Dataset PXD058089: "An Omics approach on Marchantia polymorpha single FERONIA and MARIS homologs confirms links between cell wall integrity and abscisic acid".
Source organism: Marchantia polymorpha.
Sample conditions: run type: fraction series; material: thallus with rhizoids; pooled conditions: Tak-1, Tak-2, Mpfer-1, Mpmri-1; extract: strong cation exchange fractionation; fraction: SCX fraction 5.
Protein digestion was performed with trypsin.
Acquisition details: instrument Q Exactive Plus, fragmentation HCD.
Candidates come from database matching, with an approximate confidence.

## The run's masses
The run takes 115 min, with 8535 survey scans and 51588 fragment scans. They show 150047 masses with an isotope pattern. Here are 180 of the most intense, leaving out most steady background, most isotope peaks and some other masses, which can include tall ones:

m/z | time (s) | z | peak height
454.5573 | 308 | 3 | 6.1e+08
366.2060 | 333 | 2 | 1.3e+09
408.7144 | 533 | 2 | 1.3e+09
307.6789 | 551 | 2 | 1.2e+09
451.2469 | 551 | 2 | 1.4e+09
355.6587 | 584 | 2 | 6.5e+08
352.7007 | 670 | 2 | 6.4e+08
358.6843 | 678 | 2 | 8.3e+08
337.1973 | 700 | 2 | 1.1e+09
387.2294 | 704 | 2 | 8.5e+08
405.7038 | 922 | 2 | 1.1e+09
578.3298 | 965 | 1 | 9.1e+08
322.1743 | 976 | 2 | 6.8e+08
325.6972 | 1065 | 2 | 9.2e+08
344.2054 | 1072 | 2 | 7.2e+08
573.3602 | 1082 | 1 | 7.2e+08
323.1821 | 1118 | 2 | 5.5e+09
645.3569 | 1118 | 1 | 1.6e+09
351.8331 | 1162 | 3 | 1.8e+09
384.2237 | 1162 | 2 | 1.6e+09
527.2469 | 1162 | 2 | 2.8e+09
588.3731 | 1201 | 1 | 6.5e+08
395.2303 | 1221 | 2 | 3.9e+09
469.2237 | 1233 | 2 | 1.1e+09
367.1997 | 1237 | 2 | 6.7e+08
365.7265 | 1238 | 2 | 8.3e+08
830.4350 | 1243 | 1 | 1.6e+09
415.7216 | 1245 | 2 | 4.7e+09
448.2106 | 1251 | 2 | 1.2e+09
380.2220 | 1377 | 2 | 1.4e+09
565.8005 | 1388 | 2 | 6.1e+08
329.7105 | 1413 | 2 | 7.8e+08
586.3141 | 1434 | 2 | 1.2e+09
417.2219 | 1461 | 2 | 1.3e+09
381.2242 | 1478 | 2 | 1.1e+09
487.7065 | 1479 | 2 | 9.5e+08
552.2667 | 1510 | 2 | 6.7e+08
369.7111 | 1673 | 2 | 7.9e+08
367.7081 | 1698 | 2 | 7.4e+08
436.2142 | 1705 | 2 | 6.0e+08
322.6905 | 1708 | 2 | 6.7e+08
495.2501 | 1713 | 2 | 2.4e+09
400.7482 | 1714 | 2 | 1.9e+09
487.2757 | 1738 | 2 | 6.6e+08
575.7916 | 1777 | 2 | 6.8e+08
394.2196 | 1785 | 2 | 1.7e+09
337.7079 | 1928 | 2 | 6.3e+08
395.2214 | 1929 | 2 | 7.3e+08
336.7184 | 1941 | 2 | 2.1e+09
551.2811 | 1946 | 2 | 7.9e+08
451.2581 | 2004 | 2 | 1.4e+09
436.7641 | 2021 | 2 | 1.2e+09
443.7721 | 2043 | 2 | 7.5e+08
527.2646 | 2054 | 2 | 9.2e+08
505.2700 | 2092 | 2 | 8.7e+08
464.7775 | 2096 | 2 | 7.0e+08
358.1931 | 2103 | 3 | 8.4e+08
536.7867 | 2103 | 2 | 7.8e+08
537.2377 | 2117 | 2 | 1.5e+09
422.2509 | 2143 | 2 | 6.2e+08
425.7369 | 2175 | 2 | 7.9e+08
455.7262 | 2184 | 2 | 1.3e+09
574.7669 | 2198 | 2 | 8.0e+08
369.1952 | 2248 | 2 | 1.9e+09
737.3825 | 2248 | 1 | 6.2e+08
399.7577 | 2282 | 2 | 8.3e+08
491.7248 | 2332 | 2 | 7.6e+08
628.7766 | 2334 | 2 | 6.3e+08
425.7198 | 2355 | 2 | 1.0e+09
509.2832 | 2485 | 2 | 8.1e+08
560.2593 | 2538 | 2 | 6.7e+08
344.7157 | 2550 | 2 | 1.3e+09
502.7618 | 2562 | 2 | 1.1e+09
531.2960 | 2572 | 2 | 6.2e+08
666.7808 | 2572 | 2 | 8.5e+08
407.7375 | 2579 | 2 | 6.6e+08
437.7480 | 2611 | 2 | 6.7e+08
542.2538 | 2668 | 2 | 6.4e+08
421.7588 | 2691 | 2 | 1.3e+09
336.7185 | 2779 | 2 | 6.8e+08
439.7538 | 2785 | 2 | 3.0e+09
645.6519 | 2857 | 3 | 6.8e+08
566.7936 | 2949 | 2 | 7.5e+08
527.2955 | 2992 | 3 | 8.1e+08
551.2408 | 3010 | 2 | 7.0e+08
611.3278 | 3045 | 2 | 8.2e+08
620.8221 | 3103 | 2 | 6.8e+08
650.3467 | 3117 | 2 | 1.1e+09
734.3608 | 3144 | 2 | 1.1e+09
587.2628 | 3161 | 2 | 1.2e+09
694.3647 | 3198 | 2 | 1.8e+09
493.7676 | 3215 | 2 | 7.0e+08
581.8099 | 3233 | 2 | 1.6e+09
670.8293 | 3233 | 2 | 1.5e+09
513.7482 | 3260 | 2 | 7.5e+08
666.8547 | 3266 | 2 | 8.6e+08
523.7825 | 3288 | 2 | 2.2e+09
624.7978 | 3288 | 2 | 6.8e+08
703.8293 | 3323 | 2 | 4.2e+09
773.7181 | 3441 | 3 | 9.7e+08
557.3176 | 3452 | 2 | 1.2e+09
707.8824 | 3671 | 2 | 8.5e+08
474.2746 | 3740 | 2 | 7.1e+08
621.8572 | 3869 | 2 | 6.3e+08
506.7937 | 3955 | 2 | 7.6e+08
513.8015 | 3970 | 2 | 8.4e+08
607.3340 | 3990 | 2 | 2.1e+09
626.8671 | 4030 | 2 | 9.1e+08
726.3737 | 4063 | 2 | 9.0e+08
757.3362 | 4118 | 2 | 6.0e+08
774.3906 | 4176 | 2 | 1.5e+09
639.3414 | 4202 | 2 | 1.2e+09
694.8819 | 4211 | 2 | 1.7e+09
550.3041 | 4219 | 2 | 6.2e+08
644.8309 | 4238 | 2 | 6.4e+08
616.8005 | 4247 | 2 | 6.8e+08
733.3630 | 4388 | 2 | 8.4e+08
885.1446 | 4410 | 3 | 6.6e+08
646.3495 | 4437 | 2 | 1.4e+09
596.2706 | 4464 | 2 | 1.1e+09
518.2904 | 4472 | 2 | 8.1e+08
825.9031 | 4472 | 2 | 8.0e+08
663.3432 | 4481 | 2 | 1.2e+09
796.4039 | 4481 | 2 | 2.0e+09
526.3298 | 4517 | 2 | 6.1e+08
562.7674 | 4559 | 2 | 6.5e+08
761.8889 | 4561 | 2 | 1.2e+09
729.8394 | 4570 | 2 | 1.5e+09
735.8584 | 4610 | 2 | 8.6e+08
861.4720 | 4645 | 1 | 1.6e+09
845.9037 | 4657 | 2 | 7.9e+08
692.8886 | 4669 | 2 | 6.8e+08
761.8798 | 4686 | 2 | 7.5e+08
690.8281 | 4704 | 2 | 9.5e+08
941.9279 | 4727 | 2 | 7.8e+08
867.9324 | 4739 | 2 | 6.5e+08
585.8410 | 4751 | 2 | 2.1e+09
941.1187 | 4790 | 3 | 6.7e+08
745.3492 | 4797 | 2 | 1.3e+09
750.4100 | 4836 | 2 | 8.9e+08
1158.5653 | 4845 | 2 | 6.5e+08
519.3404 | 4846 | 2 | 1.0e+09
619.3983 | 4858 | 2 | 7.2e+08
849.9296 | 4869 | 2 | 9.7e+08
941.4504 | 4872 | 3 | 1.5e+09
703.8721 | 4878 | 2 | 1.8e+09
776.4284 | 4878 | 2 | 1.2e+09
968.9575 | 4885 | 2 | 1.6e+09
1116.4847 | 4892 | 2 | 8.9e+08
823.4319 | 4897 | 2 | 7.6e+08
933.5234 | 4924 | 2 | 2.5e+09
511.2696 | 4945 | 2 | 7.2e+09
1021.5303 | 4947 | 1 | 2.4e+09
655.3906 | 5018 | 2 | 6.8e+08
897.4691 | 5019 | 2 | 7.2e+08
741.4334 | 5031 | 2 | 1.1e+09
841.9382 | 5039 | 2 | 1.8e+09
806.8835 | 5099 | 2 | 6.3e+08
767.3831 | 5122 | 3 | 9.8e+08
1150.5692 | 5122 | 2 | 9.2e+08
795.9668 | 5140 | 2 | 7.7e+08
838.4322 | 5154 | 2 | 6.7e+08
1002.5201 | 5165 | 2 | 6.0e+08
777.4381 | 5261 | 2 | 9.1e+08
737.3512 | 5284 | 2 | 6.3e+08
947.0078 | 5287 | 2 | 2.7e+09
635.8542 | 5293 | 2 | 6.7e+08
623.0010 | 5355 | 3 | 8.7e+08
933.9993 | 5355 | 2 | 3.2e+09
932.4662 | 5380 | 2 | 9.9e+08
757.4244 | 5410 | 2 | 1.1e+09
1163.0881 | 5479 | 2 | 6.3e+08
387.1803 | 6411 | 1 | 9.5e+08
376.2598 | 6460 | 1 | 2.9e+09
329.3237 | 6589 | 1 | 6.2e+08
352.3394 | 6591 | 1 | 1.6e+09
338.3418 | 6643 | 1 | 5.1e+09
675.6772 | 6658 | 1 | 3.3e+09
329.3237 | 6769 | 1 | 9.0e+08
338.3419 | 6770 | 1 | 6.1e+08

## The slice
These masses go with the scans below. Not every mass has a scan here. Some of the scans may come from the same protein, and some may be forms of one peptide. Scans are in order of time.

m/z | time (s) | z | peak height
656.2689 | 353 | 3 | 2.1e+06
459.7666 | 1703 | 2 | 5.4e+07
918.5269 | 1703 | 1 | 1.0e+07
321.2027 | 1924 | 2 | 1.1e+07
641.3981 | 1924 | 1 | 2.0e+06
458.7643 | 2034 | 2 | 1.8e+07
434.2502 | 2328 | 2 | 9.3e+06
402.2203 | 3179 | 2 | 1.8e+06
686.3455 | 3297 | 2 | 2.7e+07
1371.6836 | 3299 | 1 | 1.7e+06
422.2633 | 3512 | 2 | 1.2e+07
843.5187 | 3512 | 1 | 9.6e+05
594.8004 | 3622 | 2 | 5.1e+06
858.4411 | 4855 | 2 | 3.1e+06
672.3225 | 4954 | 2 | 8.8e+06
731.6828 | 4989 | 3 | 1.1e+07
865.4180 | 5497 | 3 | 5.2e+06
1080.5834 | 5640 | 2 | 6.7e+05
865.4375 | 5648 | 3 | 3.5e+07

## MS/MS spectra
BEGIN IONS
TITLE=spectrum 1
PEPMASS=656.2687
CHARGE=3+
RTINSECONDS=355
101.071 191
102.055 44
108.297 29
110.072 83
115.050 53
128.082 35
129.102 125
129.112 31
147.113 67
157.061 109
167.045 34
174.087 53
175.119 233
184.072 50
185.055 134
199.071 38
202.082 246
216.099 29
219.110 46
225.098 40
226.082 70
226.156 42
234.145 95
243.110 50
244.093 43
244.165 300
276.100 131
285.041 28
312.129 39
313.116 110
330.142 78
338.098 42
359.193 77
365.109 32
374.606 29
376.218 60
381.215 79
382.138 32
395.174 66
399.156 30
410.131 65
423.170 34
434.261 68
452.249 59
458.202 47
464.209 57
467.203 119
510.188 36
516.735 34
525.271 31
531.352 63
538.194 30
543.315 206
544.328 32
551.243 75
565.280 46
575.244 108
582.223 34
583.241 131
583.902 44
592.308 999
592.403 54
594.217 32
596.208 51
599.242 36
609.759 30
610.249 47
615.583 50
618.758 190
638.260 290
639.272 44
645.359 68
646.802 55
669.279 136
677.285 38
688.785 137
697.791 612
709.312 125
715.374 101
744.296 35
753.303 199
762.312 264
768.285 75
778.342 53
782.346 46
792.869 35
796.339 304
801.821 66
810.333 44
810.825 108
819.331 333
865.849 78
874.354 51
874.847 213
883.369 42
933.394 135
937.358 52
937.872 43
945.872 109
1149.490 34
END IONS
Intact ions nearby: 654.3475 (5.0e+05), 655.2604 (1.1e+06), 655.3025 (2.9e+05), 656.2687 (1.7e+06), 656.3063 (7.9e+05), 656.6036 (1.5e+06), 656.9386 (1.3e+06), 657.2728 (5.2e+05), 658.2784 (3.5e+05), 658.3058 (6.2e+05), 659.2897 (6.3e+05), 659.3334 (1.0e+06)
Matches:
1. SNQNEGTSSEHSASSSSDR (prob. 0.99)
What each peak is:
- y1, 175.119
- y4, 464.209
- y5, 551.243
- y7, 709.312
- y8, 796.339
- y9, 933.394
- y9²⁺, 467.203
- y11, 1149.490
- y11²⁺, 575.244
- y12²⁺, 618.758
- y13²⁺, 669.279
- y14²⁺, 697.791
- y15²⁺, 762.312
- y16²⁺, 819.331
- y17²⁺, 883.369
- b2, 202.082
- b3, 330.142
- y8-H2O, 778.342
- y9-H2O²⁺, 458.202
- y12-H2O²⁺, 609.759
- y12-NH3²⁺, 610.249
- y14-H2O²⁺, 688.785
- y15-H2O²⁺, 753.303
- y16-H2O²⁺, 810.333
- y16-NH3²⁺, 810.825
- y17-H2O²⁺, 874.354
- y17-NH3²⁺, 874.847
- b2-H2O, 184.072
- b2-NH3, 185.055
- b3-H2O, 312.129
- b3-NH3, 313.116
- a2, 174.087
- int. NE-CO, 216.099
- int. HS, 225.098
- int. NE-H2O, 226.082
- int. NQ, 243.110
- int. NE, 244.093
- imm(Q), 101.071
- imm(E), 102.055
- imm(H), 110.072
- imm(R), 129.112

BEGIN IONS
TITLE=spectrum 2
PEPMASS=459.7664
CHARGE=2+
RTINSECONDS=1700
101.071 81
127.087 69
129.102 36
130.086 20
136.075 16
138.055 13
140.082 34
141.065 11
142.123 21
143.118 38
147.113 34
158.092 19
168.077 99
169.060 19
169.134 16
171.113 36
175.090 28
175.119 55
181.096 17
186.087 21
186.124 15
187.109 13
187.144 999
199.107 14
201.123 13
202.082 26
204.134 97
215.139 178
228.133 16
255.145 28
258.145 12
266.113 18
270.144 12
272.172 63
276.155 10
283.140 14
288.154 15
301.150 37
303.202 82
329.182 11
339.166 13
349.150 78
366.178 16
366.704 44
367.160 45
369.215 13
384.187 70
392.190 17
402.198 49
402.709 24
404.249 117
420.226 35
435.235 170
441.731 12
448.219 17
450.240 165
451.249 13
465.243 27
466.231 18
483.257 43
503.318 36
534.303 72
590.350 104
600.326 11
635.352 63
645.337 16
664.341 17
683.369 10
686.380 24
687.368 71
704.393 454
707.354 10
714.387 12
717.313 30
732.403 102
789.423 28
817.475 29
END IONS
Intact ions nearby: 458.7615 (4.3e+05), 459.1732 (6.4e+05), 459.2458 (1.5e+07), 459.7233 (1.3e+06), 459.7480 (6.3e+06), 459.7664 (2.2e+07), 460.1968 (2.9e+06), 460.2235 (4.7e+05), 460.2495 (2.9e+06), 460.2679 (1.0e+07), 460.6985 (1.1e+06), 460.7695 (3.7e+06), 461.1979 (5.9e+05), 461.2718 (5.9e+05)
Matches:
1. TLNSVTVGK (prob. 0.99)
What each peak is:
- y1, 147.113
- y2, 204.134
- y3, 303.202
- y4, 404.249
- y5, 503.318
- y6, 590.350
- y7, 704.393
- y8, 817.475
- b2, 215.139
- b3, 329.182
- y1-H2O, 129.102
- y1-NH3, 130.086
- y2-H2O, 186.124
- y2-NH3, 187.109
- y7-H2O, 686.380
- y7-NH3, 687.368
- a2, 187.144
- precursor-NH3²⁺, 451.249
- int. VT, 201.123
- int. NS, 202.082
- int. LN, 228.133
- int. TVG, 258.145
- int. SVT-H2O, 270.144
- int. SVT, 288.154
- int. NSV, 301.150
- int. NSVT, 402.198
Further peaks fit a co-eluting peptide: QGPTVYPR, charge 2, m/z 459.25; its peaks: y1 175.119, b2 186.087, y2 272.172, b3 283.140, b4 384.187, y3 435.235, b5 483.257, y4 534.303, y5 635.352, y6 732.403, y7 789.423

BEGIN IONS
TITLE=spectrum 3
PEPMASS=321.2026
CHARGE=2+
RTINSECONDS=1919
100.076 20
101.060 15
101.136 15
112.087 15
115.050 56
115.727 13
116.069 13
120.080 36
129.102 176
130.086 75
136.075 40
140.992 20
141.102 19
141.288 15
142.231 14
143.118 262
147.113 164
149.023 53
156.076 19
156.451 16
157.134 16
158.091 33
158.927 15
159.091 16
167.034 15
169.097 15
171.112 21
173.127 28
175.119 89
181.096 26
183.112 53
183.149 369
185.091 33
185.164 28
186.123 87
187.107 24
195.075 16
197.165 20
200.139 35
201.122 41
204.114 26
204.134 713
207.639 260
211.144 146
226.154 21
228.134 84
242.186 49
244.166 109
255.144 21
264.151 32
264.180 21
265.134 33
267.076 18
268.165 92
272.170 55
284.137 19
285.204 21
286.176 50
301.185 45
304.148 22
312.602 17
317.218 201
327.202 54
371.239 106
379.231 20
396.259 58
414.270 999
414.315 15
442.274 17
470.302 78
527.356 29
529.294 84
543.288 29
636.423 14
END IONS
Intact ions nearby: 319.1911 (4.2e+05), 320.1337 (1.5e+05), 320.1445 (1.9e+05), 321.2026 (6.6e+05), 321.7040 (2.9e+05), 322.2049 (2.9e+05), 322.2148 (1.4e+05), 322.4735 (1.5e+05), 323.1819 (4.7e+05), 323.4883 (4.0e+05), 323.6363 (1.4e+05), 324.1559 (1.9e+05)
Matches:
1. GGLPIGK (prob. 0.95)
What each peak is:
- y1, 147.113
- y2, 204.134
- y3, 317.218
- y4, 414.270
- y4²⁺, 207.639
- y5, 527.356
- y5²⁺, 264.180
- b2, 115.050
- b3, 228.134
- y1-H2O, 129.102
- y1-NH3, 130.086
- y2-H2O, 186.123
- y2-NH3, 187.107
- y4-H2O, 396.259
- a3, 200.139
- int. GL-CO, 143.118
- int. GL, 171.112
- int. LP-CO, 183.149
- int. LP, 211.144
- int. GLP, 268.165

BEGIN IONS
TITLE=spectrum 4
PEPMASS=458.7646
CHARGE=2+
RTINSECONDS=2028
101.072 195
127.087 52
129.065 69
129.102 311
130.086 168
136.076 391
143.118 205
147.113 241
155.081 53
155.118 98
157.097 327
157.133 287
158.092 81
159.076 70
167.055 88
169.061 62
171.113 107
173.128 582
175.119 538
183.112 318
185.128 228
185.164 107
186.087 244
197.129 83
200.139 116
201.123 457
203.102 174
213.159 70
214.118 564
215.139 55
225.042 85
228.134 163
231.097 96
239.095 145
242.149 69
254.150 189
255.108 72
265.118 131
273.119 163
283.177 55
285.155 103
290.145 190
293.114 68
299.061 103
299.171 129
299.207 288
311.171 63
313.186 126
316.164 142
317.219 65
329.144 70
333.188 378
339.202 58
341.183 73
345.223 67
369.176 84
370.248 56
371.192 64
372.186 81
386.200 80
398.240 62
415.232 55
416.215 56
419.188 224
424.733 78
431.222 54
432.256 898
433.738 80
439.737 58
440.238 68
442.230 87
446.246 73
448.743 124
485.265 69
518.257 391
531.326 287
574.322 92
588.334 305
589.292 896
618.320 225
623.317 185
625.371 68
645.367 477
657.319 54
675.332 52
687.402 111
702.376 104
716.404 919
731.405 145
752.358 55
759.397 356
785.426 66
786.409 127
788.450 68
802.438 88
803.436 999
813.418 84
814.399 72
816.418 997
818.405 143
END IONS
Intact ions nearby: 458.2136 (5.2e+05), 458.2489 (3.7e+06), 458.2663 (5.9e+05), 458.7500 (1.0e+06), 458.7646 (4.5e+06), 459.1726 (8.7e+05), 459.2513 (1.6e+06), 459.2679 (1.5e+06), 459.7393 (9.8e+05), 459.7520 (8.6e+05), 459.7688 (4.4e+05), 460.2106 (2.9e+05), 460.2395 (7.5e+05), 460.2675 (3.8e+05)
Matches:
1. LSANVVGTR (prob. 0.99)
What each peak is:
- y1, 175.119
- y3, 333.188
- y4, 432.256
- y5, 531.326
- y6, 645.367
- y7, 716.404
- y8, 803.436
- b2, 201.123
- b4, 386.200
- y1-NH3, 158.092
- y3-NH3, 316.164
- y4-NH3, 415.232
- y8-H2O, 785.426
- y8-NH3, 786.409
- b2-H2O, 183.112
- b3-H2O, 254.150
- b4-NH3, 369.176
- a2, 173.128
- int. SAN-H2O, 255.108
- int. SAN, 273.119
- int. ANV, 285.155
- int. NVV, 313.186
- int. SANV, 372.186

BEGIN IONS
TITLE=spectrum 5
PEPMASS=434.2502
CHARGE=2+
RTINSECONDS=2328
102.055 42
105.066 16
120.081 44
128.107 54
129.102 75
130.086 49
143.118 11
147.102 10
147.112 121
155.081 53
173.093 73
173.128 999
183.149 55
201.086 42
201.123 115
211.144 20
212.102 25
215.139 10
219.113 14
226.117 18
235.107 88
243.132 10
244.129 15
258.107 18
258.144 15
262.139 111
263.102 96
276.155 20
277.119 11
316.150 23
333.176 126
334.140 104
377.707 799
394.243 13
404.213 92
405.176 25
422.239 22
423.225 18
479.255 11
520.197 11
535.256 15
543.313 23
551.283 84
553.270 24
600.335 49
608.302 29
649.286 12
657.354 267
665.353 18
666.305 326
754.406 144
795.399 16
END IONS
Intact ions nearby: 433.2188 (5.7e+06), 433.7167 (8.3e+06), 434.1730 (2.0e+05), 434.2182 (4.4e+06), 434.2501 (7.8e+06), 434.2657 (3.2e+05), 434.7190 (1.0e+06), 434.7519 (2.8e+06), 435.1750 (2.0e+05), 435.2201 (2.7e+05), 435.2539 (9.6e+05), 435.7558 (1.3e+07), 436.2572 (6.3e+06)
Matches:
1. LPGGPLGEK (prob. 0.99)
What each peak is:
- y1, 147.112
- y2, 276.155
- y3, 333.176
- y5, 543.313
- y6, 600.335
- y7, 657.354
- y8, 754.406
- y8²⁺, 377.707
- b2, 211.144
- b5, 422.239
- y1-H2O, 129.102
- y1-NH3, 130.086
- y2-H2O, 258.144
- y3-NH3, 316.150
- a2, 183.149
- a5, 394.243
- int. PGG, 212.102
- imm(E), 102.055

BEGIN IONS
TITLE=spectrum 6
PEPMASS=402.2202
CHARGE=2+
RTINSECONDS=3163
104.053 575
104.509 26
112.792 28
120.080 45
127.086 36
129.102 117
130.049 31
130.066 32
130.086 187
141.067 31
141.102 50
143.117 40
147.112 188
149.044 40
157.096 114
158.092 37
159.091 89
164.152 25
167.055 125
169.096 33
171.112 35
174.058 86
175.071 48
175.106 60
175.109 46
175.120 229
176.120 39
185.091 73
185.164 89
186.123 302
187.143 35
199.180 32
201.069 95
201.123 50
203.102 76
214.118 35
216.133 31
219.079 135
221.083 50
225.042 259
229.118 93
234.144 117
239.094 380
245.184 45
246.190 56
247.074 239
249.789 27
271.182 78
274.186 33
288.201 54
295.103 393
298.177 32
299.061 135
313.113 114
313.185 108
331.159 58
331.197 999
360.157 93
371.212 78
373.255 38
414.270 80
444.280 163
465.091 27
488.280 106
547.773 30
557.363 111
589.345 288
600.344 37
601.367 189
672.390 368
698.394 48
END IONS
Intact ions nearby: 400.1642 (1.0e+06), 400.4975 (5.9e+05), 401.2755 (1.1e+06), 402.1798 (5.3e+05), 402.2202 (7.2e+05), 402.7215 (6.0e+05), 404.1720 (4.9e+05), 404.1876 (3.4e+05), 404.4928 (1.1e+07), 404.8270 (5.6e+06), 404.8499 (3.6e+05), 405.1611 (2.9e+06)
Matches:
1. MDLLPSK (prob. 0.99)
What each peak is:
- y1, 147.112
- y2, 234.144
- y3, 331.197
- y4, 444.280
- y5, 557.363
- y6, 672.390
- b2, 247.074
- b3, 360.157
- y1-H2O, 129.102
- y1-NH3, 130.086
- y2-H2O, 216.133
- y3-H2O, 313.185
- a2, 219.079
- int. PS-CO, 157.096
- int. PS, 185.091
- int. DL-CO, 201.123
- int. DL, 229.118
- int. LPS, 298.177
- imm(M), 104.053

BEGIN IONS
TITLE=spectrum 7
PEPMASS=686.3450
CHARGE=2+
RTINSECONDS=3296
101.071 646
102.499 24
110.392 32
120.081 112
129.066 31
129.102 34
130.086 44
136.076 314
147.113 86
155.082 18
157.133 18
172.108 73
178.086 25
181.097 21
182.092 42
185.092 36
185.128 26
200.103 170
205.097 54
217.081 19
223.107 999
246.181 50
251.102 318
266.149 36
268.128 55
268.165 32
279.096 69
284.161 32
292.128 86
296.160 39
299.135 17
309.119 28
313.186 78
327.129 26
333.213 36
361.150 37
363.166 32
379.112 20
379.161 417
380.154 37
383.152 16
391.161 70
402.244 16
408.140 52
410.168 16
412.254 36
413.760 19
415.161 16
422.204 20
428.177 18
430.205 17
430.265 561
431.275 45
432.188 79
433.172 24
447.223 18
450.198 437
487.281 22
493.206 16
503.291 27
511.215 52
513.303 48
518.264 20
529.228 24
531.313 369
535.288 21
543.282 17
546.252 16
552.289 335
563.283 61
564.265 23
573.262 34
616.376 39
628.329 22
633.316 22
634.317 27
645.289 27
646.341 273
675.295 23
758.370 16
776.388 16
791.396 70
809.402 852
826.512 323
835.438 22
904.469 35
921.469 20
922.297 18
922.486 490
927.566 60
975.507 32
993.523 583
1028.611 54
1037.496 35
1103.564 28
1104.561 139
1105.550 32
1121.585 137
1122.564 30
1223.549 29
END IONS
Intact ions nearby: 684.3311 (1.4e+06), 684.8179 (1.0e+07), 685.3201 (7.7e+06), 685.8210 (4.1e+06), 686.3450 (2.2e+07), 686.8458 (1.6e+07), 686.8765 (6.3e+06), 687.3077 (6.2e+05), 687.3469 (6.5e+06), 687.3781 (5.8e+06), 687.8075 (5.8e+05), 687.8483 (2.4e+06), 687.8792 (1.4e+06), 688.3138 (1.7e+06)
Matches:
1. SYQAIYDTPSVK (prob. 0.99)
What each peak is:
- y1, 147.113
- y2, 246.181
- y3, 333.213
- y4, 430.265
- y5, 531.313
- y6, 646.341
- y7, 809.402
- y8, 922.486
- y9, 993.523
- y10, 1121.585
- b2, 251.102
- b3, 379.161
- b4, 450.198
- b5, 563.283
- y1-H2O, 129.102
- y1-NH3, 130.086
- y4-H2O, 412.254
- y5-H2O, 513.303
- y6-H2O, 628.329
- y7-H2O, 791.396
- y8-H2O, 904.469
- y9-H2O, 975.507
- y10-H2O, 1103.564
- y10-NH3, 1104.561
- y10-H2O²⁺, 552.289
- y11-NH3²⁺, 634.317
- b3-H2O, 361.150
- b4-H2O, 432.188
- b4-NH3, 433.172
- b5-NH3, 546.252
- a2, 223.107
- a4, 422.204
- a5, 535.288
- int. AI-CO, 157.133
- int. QA-CO, 172.108
- int. PS, 185.092
- int. AI, 185.128
- int. QA, 200.103
- int. PSV-H2O, 266.149
- int. YD, 279.096
- int. PSV, 284.161
- int. YQ, 292.128
- int. QAI, 313.186
- int. YQA, 363.166
- imm(Q), 101.071
- imm(Y), 136.076
Further peaks fit a co-eluting peptide: ESQTTPILTQVR, charge 2, m/z 686.88; its peaks: b2 217.081, y3 402.244, y4 503.291, y5 616.376, y7 826.512, y8 927.566, y9 1028.611

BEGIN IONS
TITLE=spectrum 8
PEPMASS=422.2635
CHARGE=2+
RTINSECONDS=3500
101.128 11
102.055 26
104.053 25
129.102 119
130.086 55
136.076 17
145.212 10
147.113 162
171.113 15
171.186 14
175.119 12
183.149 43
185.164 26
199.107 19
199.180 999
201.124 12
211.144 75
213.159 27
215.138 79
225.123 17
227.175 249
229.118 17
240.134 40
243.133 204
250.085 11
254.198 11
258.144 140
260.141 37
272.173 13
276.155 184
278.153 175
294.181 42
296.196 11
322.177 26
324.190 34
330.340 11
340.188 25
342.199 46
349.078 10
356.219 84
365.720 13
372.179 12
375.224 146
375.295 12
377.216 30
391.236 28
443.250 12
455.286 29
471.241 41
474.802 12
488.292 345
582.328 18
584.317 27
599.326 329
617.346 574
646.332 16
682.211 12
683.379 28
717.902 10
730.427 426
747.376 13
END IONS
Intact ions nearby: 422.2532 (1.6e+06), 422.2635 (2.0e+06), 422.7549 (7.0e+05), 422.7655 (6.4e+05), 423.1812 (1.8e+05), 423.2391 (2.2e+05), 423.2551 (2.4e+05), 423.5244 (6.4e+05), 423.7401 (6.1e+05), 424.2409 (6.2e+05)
Matches:
1. LLELVEK (prob. 0.98)
What each peak is:
- y1, 147.113
- y2, 276.155
- y3, 375.224
- y5, 617.346
- y6, 730.427
- y6²⁺, 365.720
- b2, 227.175
- b3, 356.219
- y1-H2O, 129.102
- y1-NH3, 130.086
- y2-H2O, 258.144
- a2, 199.180
- int. LV-CO, 185.164
- int. VE-CO, 201.124
- int. LV, 213.159
- int. LE-CO, 215.138
- int. LE-H2O, 225.123
- int. VE, 229.118
- int. LE, 243.133
- int. LELV, 455.286
- int. ELVE, 471.241
- imm(E), 102.055

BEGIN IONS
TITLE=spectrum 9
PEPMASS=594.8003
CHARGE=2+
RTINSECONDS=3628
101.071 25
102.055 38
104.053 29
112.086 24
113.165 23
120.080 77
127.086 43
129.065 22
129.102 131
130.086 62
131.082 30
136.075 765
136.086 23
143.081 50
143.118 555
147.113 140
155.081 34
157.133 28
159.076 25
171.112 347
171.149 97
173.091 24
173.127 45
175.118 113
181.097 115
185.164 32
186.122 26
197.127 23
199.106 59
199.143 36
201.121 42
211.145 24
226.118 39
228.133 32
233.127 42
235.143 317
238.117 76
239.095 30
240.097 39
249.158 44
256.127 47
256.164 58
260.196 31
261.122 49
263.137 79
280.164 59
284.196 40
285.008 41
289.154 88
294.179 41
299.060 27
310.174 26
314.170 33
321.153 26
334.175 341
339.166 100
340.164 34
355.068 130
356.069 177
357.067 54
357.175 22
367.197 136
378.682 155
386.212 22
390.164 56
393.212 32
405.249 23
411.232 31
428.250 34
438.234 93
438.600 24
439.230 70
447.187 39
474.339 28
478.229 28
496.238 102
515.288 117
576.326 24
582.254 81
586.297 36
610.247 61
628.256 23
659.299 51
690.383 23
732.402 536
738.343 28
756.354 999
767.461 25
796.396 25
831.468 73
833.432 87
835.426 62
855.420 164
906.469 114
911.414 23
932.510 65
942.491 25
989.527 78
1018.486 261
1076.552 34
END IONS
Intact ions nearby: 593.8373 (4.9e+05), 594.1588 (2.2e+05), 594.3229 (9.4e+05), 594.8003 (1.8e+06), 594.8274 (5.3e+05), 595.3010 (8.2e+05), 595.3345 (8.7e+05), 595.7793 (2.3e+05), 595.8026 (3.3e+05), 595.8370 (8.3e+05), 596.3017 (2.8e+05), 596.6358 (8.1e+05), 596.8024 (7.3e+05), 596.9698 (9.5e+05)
Matches:
1. AVYVPYEGYK (prob. 0.99)
What each peak is:
- y1, 147.113
- y2, 310.174
- y3, 367.197
- y4, 496.238
- y5, 659.299
- y6, 756.354
- y6²⁺, 378.682
- y7, 855.420
- y8, 1018.486
- b2, 171.112
- b3, 334.175
- y1-H2O, 129.102
- y1-NH3, 130.086
- y4-H2O, 478.229
- y5-H2O²⁺, 321.153
- y6-H2O, 738.343
- a2, 143.118
- int. VP, 197.127
- int. PY-CO, 233.127
- int. VY-CO, 235.143
- int. PY, 261.122
- int. VY, 263.137
- int. PYE, 390.164
- int. PYEG, 447.187
- int. PYEGY, 610.247
- imm(E), 102.055
- imm(Y), 136.075
Further peaks fit a co-eluting peptide: TGPTVPQNVFK, charge 2, m/z 594.33; its peaks: b2 159.076, b3 256.127, y2 294.179, b4 357.175, y6 732.402, y7 831.468

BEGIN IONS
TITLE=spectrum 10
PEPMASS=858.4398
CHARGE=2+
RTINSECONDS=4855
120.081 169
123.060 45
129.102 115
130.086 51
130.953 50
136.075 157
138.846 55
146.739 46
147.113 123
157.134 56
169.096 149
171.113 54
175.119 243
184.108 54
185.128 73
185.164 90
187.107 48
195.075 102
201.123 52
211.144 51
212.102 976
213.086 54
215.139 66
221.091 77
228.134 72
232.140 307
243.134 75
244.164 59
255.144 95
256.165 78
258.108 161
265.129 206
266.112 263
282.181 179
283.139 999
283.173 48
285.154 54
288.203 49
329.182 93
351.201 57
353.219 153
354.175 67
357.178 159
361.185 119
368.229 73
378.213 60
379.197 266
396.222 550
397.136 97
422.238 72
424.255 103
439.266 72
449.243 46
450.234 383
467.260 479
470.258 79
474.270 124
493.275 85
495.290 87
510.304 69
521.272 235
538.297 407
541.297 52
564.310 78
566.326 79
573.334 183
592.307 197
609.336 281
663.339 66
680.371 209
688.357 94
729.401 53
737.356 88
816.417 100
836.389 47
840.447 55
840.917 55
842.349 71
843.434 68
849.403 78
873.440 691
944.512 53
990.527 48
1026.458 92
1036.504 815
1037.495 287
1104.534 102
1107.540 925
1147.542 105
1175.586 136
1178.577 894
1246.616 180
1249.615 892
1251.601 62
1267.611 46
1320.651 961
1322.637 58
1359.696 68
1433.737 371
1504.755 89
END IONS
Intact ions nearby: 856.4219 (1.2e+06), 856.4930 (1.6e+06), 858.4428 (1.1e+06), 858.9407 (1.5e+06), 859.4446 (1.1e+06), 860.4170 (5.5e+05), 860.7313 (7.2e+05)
Matches:
1. NPALAAAAYGQDVIEGR (prob. 0.99)
What each peak is:
- y1, 175.119
- y2, 232.140
- y3, 361.185
- y4, 474.270
- y5, 573.334
- y6, 688.357
- y7, 816.417
- y8, 873.440
- y9, 1036.504
- y10, 1107.540
- y11, 1178.577
- y12, 1249.615
- y13, 1320.651
- y14, 1433.737
- b2, 212.102
- b3, 283.139
- b4, 396.222
- b5, 467.260
- b6, 538.297
- b7, 609.336
- b8, 680.371
- b9, 843.434
- b2-NH3, 195.075
- b3-H2O, 265.129
- b3-NH3, 266.112
- b4-H2O, 378.213
- b4-NH3, 379.197
- b5-NH3, 450.234
- b6-NH3, 521.272
- b7-NH3, 592.307
- b8-NH3, 663.339
- a2, 184.108
- a3, 255.144
- a4, 368.229
- a5, 439.266
- a6, 510.304
- int. AL-CO, 157.134
- int. PA, 169.096
- int. AL, 185.128
- int. IE-CO, 215.139
- int. YG, 221.091
- int. IE, 243.134
- int. ALA, 256.165
- int. PAL, 282.181
- int. AAAA, 285.154
- int. PALA, 353.219
- int. PALAA, 424.255
- int. PALAAA, 495.290
- imm(Y), 136.075

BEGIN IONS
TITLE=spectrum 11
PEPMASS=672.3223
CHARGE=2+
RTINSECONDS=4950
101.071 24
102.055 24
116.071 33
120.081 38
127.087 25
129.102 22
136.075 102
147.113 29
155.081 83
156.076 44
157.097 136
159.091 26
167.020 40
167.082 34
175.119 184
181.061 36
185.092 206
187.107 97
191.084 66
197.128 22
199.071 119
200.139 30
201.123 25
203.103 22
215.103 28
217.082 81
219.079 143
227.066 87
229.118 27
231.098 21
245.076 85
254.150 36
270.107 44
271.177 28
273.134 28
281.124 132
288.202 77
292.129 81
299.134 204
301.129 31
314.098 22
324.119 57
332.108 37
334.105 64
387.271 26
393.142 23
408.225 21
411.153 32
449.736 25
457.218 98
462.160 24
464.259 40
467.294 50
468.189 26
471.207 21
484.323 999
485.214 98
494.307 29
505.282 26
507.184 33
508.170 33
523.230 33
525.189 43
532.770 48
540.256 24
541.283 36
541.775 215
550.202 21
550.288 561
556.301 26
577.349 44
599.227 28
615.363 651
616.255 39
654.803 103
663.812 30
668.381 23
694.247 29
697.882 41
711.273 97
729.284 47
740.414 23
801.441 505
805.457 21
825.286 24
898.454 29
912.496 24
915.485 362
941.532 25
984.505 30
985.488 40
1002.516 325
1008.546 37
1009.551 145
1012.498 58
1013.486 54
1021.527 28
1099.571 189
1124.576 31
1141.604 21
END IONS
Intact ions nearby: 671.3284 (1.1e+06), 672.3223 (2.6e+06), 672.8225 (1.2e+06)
Matches:
1. EDPSNWMPVLR (prob. 0.99)
What each peak is:
- y1, 175.119
- y2, 288.202
- y3, 387.271
- y4, 484.323
- y5, 615.363
- y6, 801.441
- y7, 915.485
- y8, 1002.516
- y9, 1099.571
- y9²⁺, 550.288
- b2, 245.076
- b6, 729.284
- y2-NH3, 271.177
- y4-NH3, 467.294
- y7-NH3, 898.454
- y7-NH3²⁺, 449.736
- y8-H2O, 984.505
- y8-NH3, 985.488
- y9-H2O²⁺, 541.283
- y9-NH3²⁺, 541.775
- b2-H2O, 227.066
- b3-H2O, 324.119
- b4-H2O, 411.153
- b5-H2O, 525.189
- b6-H2O, 711.273
- a1, 102.055
- a2, 217.082
- precursor-NH3²⁺, 663.812
- int. PS-CO, 157.097
- int. PS-H2O, 167.082
- int. PS, 185.092
- int. PV, 197.128
- int. NW-CO, 273.134
- int. PSN-H2O, 281.124
- int. PSN, 299.134
- int. NW, 301.129
- int. PSNW, 485.214
- int. PSNWM, 616.255
- imm(W), 159.091

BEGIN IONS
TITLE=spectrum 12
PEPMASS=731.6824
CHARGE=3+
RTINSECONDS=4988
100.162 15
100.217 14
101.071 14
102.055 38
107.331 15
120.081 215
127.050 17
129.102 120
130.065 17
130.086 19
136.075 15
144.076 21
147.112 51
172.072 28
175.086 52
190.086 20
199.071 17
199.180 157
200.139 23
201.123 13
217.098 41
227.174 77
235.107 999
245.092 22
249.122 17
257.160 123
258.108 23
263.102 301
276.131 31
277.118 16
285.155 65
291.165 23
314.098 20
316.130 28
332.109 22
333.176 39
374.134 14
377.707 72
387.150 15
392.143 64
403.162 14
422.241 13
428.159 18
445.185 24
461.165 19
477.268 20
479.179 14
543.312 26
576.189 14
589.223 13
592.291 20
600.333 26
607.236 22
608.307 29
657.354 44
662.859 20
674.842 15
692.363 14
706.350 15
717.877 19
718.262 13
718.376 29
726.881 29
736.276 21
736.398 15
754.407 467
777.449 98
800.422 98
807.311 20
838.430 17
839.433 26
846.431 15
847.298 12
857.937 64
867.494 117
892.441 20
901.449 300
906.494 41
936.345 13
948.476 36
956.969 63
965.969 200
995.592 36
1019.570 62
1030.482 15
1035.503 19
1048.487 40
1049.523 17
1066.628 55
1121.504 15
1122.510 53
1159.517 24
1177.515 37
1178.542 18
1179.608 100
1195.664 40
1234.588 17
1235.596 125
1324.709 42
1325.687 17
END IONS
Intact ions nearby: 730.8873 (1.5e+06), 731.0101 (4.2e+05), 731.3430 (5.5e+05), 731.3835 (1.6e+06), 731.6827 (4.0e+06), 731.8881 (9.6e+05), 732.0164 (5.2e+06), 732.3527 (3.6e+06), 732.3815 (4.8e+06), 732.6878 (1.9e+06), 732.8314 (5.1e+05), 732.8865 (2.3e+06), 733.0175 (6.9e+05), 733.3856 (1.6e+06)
Against scan 5, the neutral mass is about 1325.54 Da heavier. The peaks in common include scan 5's y1, y3, y5, y6, y7, y8 and y8²⁺.
Matches:
1. DFESDFQEEAKLPGGPLGEK (prob. 0.99)
What each peak is:
- y1, 147.112
- y3, 333.176
- y5, 543.312
- y6, 600.333
- y7, 657.354
- y8, 754.407
- y8²⁺, 377.707
- y9, 867.494
- y10, 995.592
- y11, 1066.628
- y12, 1195.664
- y13, 1324.709
- y13²⁺, 662.859
- y14²⁺, 726.881
- y15²⁺, 800.422
- y16²⁺, 857.937
- y17²⁺, 901.449
- y18²⁺, 965.969
- b2, 263.102
- b3, 392.143
- b4, 479.179
- y1-H2O, 129.102
- y1-NH3, 130.086
- y8-H2O, 736.398
- y14-H2O²⁺, 717.877
- y14-NH3²⁺, 718.376
- y17-H2O²⁺, 892.441
- y18-H2O²⁺, 956.969
- b2-H2O, 245.092
- b3-H2O, 374.134
- b4-H2O, 461.165
- b5-H2O, 576.189
- a2, 235.107
- int. AK, 200.139
- int. FE-CO, 249.122
- int. QE, 258.108
- int. FQ, 276.131
- int. FE, 277.118
- int. ESD-H2O, 314.098
- int. ESD, 332.109
- int. QEE, 387.150
- int. PGGPL, 422.241
- imm(Q), 101.071
- imm(E), 102.055
- imm(F), 120.081

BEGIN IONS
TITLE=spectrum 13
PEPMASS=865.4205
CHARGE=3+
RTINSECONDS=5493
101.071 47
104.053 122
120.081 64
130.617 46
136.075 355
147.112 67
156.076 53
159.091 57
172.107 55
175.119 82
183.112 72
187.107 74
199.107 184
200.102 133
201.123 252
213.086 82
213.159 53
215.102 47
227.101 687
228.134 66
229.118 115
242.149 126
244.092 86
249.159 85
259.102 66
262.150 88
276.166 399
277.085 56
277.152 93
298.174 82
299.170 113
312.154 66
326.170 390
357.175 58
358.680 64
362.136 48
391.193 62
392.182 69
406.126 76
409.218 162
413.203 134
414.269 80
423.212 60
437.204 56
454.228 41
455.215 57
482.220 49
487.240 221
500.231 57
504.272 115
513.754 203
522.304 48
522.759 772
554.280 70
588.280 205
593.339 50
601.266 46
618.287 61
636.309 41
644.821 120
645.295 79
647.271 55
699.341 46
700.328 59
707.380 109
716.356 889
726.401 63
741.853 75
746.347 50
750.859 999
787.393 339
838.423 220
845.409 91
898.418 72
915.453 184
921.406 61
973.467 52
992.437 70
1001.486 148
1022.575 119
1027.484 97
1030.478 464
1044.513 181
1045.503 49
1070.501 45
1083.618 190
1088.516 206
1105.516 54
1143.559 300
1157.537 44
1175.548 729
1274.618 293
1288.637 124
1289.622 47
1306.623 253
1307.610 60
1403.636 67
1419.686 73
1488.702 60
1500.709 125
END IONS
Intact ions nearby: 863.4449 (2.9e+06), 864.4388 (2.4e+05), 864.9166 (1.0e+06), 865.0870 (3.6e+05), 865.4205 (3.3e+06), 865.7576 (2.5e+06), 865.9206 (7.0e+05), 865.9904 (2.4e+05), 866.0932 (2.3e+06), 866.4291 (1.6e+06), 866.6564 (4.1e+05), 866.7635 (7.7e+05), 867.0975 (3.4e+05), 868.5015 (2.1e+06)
Matches:
1. QAVTAM(+15.99)VQQAMLYIDQAPDLDTR (prob. 0.99)
What each peak is:
- y1, 175.119
- y2, 276.166
- y3, 391.193
- y4, 504.272
- y6, 716.356
- y6²⁺, 358.680
- y7, 787.393
- y8, 915.453
- y9, 1030.478
- y10, 1143.559
- y11, 1306.623
- b2, 200.102
- b3, 299.170
- b6, 618.287
- b8, 845.409
- b9, 973.467
- b10, 1044.513
- b11, 1175.548
- b12, 1288.637
- y8-NH3, 898.418
- y11-NH3²⁺, 645.295
- b5-NH3, 454.228
- b6-NH3, 601.266
- b7-H2O, 699.341
- b7-NH3, 700.328
- b10-NH3, 1027.484
- b11-H2O, 1157.537
- a1, 101.071
- a2, 172.107
- int. VT-H2O, 183.112
- int. VT, 201.123
- int. PD, 213.086
- int. VQ, 228.134
- int. DQ, 244.092
- int. LY-CO, 249.159
- int. LY, 277.152
- int. IDQ, 357.175
- int. YID, 392.182
- imm(M), 104.053
- imm(Y), 136.075
Further peaks fit a co-eluting peptide: EVPEVSSYMNALFSR, charge 2, m/z 864.92; its peaks: b2 229.118, y2 262.150, b3 326.170, y3 409.218, b4 455.215, y4 522.304, b5 554.280, y5 593.339, y6 707.380, y7 838.423, y8 1001.486, y9 1088.516, y11 1274.618, y13 1500.709

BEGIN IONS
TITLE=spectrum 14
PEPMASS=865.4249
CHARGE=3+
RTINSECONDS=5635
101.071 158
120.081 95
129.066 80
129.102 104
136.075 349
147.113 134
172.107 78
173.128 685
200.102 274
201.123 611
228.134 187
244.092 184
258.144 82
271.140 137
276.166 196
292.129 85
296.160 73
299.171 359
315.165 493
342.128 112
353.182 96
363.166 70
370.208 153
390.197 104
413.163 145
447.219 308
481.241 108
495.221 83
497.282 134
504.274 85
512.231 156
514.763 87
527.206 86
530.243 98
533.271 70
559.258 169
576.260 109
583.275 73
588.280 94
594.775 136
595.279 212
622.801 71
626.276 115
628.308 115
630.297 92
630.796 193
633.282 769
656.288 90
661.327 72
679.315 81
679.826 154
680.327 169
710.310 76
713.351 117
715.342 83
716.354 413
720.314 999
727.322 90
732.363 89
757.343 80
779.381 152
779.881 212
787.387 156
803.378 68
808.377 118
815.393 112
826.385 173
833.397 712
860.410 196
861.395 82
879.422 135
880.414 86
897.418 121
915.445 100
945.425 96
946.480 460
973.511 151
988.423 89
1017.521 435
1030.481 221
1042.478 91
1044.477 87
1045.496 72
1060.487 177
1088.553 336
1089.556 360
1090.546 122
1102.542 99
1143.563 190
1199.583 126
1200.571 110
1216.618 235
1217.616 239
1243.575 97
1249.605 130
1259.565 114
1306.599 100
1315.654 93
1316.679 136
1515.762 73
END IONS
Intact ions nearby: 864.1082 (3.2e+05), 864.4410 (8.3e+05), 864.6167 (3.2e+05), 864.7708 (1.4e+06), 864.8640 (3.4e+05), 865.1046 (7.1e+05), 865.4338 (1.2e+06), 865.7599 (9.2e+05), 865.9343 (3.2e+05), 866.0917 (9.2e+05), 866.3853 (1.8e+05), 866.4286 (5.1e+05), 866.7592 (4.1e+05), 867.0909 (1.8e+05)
The same precursor as scan 13, but 2 min later. A modification may sit on another residue here, which would move the fragments between the two sites. Recurring here: that scan's b3, y2, y4, y6, y7, y8, y9 and y10.
Matches:
1. QAVTAMVQQAM(+15.99)LYIDQAPDLDTR (prob. 0.80)
2. QAVTAM(+15.99)VQQAMLYIDQAPDLDTR (prob. 0.05)
The peaks do not settle the modification site.
What each peak is, assuming the first:
- y2, 276.166
- y4, 504.274
- y6, 716.354
- y7, 787.387
- y8, 915.445
- y9, 1030.481
- y10, 1143.563
- b2, 200.102
- b3, 299.171
- a1, 101.071
- a2, 172.107
- imm(Y), 136.075

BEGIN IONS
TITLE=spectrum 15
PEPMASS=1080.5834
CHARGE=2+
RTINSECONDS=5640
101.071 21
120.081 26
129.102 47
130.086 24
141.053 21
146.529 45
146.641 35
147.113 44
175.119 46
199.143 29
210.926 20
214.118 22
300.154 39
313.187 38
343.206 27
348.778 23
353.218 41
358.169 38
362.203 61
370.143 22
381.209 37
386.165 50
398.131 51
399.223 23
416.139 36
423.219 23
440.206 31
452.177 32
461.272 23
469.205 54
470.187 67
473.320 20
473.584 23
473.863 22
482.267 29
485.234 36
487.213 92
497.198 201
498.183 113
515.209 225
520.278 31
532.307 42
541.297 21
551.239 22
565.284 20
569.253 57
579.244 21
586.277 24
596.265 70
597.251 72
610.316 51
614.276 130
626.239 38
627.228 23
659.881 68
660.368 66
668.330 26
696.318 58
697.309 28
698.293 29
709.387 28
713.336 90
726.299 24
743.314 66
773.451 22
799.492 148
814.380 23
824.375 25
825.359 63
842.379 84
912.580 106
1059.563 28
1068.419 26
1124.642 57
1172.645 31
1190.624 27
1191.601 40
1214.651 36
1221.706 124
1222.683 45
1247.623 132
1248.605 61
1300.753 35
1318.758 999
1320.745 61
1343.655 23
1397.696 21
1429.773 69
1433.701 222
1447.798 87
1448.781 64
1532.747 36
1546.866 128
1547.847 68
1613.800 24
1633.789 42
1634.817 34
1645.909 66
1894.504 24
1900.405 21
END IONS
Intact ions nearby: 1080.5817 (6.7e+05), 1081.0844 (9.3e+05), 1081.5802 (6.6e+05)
Matches:
1. EGDNVVVEPPPDIPSLLELK (prob. 0.90)
What each peak is:
- y1, 147.113
- y7, 799.492
- y8, 912.580
- y10, 1124.642
- y11, 1221.706
- y12, 1318.758
- y12²⁺, 659.881
- y13, 1447.798
- y14, 1546.866
- y15, 1645.909
- b4, 416.139
- b5, 515.209
- b6, 614.276
- b7, 713.336
- b8, 842.379
- y1-H2O, 129.102
- y1-NH3, 130.086
- y12-H2O, 1300.753
- y13-H2O, 1429.773
- b4-H2O, 398.131
- b5-H2O, 497.198
- b5-NH3, 498.183
- b6-H2O, 596.265
- b6-NH3, 597.251
- b7-NH3, 696.318
- b8-H2O, 824.375
- b8-NH3, 825.359
- b13-H2O, 1343.655
- a5, 487.213
- a6, 586.277
- int. VV, 199.143
- int. NV, 214.118
- int. NVV, 313.187
- int. GDNV, 386.165
- int. VEPP, 423.219
- int. PPPDI, 520.278

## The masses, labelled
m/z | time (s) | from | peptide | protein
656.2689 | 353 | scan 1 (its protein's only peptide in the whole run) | SNQNEGTSSEHSASSSSDR | Ubiquinone biosynthesis protein COQ4 homolog, mitochondrial (A0A176WAL0) (rests on one peptide)
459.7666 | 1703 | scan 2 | TLNSVTVGK | PCI domain-containing protein (A0A176W226)
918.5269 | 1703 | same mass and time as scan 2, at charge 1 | TLNSVTVGK | PCI domain-containing protein (A0A176W226)
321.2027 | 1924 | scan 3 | GGLPIGK | Conserved oligomeric Golgi complex subunit 7 (A0A176W7F1)
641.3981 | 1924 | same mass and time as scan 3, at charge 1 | GGLPIGK | Conserved oligomeric Golgi complex subunit 7 (A0A176W7F1)
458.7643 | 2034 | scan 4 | LSANVVGTR | PCI domain-containing protein (A0A176W226)
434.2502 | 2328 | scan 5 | LPGGPLGEK | PCI domain-containing protein (A0A176W226)
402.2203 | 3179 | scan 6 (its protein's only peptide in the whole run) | MDLLPSK | GPN-loop GTPase 3 (A0A176VHV9) (rests on one peptide)
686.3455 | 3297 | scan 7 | SYQAIYDTPSVK | PCI domain-containing protein (A0A176W226)
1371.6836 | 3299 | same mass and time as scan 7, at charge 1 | SYQAIYDTPSVK | PCI domain-containing protein (A0A176W226)
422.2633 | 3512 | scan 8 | LLELVEK | PCI domain-containing protein (A0A176W226)
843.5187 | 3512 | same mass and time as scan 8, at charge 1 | LLELVEK | PCI domain-containing protein (A0A176W226)
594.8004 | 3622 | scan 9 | AVYVPYEGYK | Conserved oligomeric Golgi complex subunit 7 (A0A176W7F1)
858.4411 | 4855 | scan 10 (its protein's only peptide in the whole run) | NPALAAAAYGQDVIEGR | TAP42-like protein (A0A176VZ46) (rests on one peptide)
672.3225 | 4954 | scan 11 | EDPSNWMPVLR | PCI domain-containing protein (A0A176W226)
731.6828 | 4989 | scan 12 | DFESDFQEEAKLPGGPLGEK | PCI domain-containing protein (A0A176W226)
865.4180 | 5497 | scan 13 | QAVTAM(+15.99)VQQAMLYIDQAPDLDTR | PCI domain-containing protein (A0A176W226)
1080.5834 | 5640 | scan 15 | EGDNVVVEPPPDIPSLLELK | PCI domain-containing protein (A0A176W226)
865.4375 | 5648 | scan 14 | QAVTAMVQQAM(+15.99)LYIDQAPDLDTR (site uncertain) | PCI domain-containing protein (A0A176W226)

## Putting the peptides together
- Scans 2, 4, 5, 7, 8, 11, 12, 13, 14 and 15: 9 peptides of PCI domain-containing protein (AXG93_900s1060, A0A176W226). These scans cover residues 173-181, 216-238, 244-252, 344-363, 386-408, 463-482 and 568-574 of its 593 residues.
- Scans 3 and 9: 2 peptides of Conserved oligomeric Golgi complex subunit 7 (AXG93_1335s1450, A0A176W7F1). These scans cover residues 243-249 and 388-397 of its 840 residues.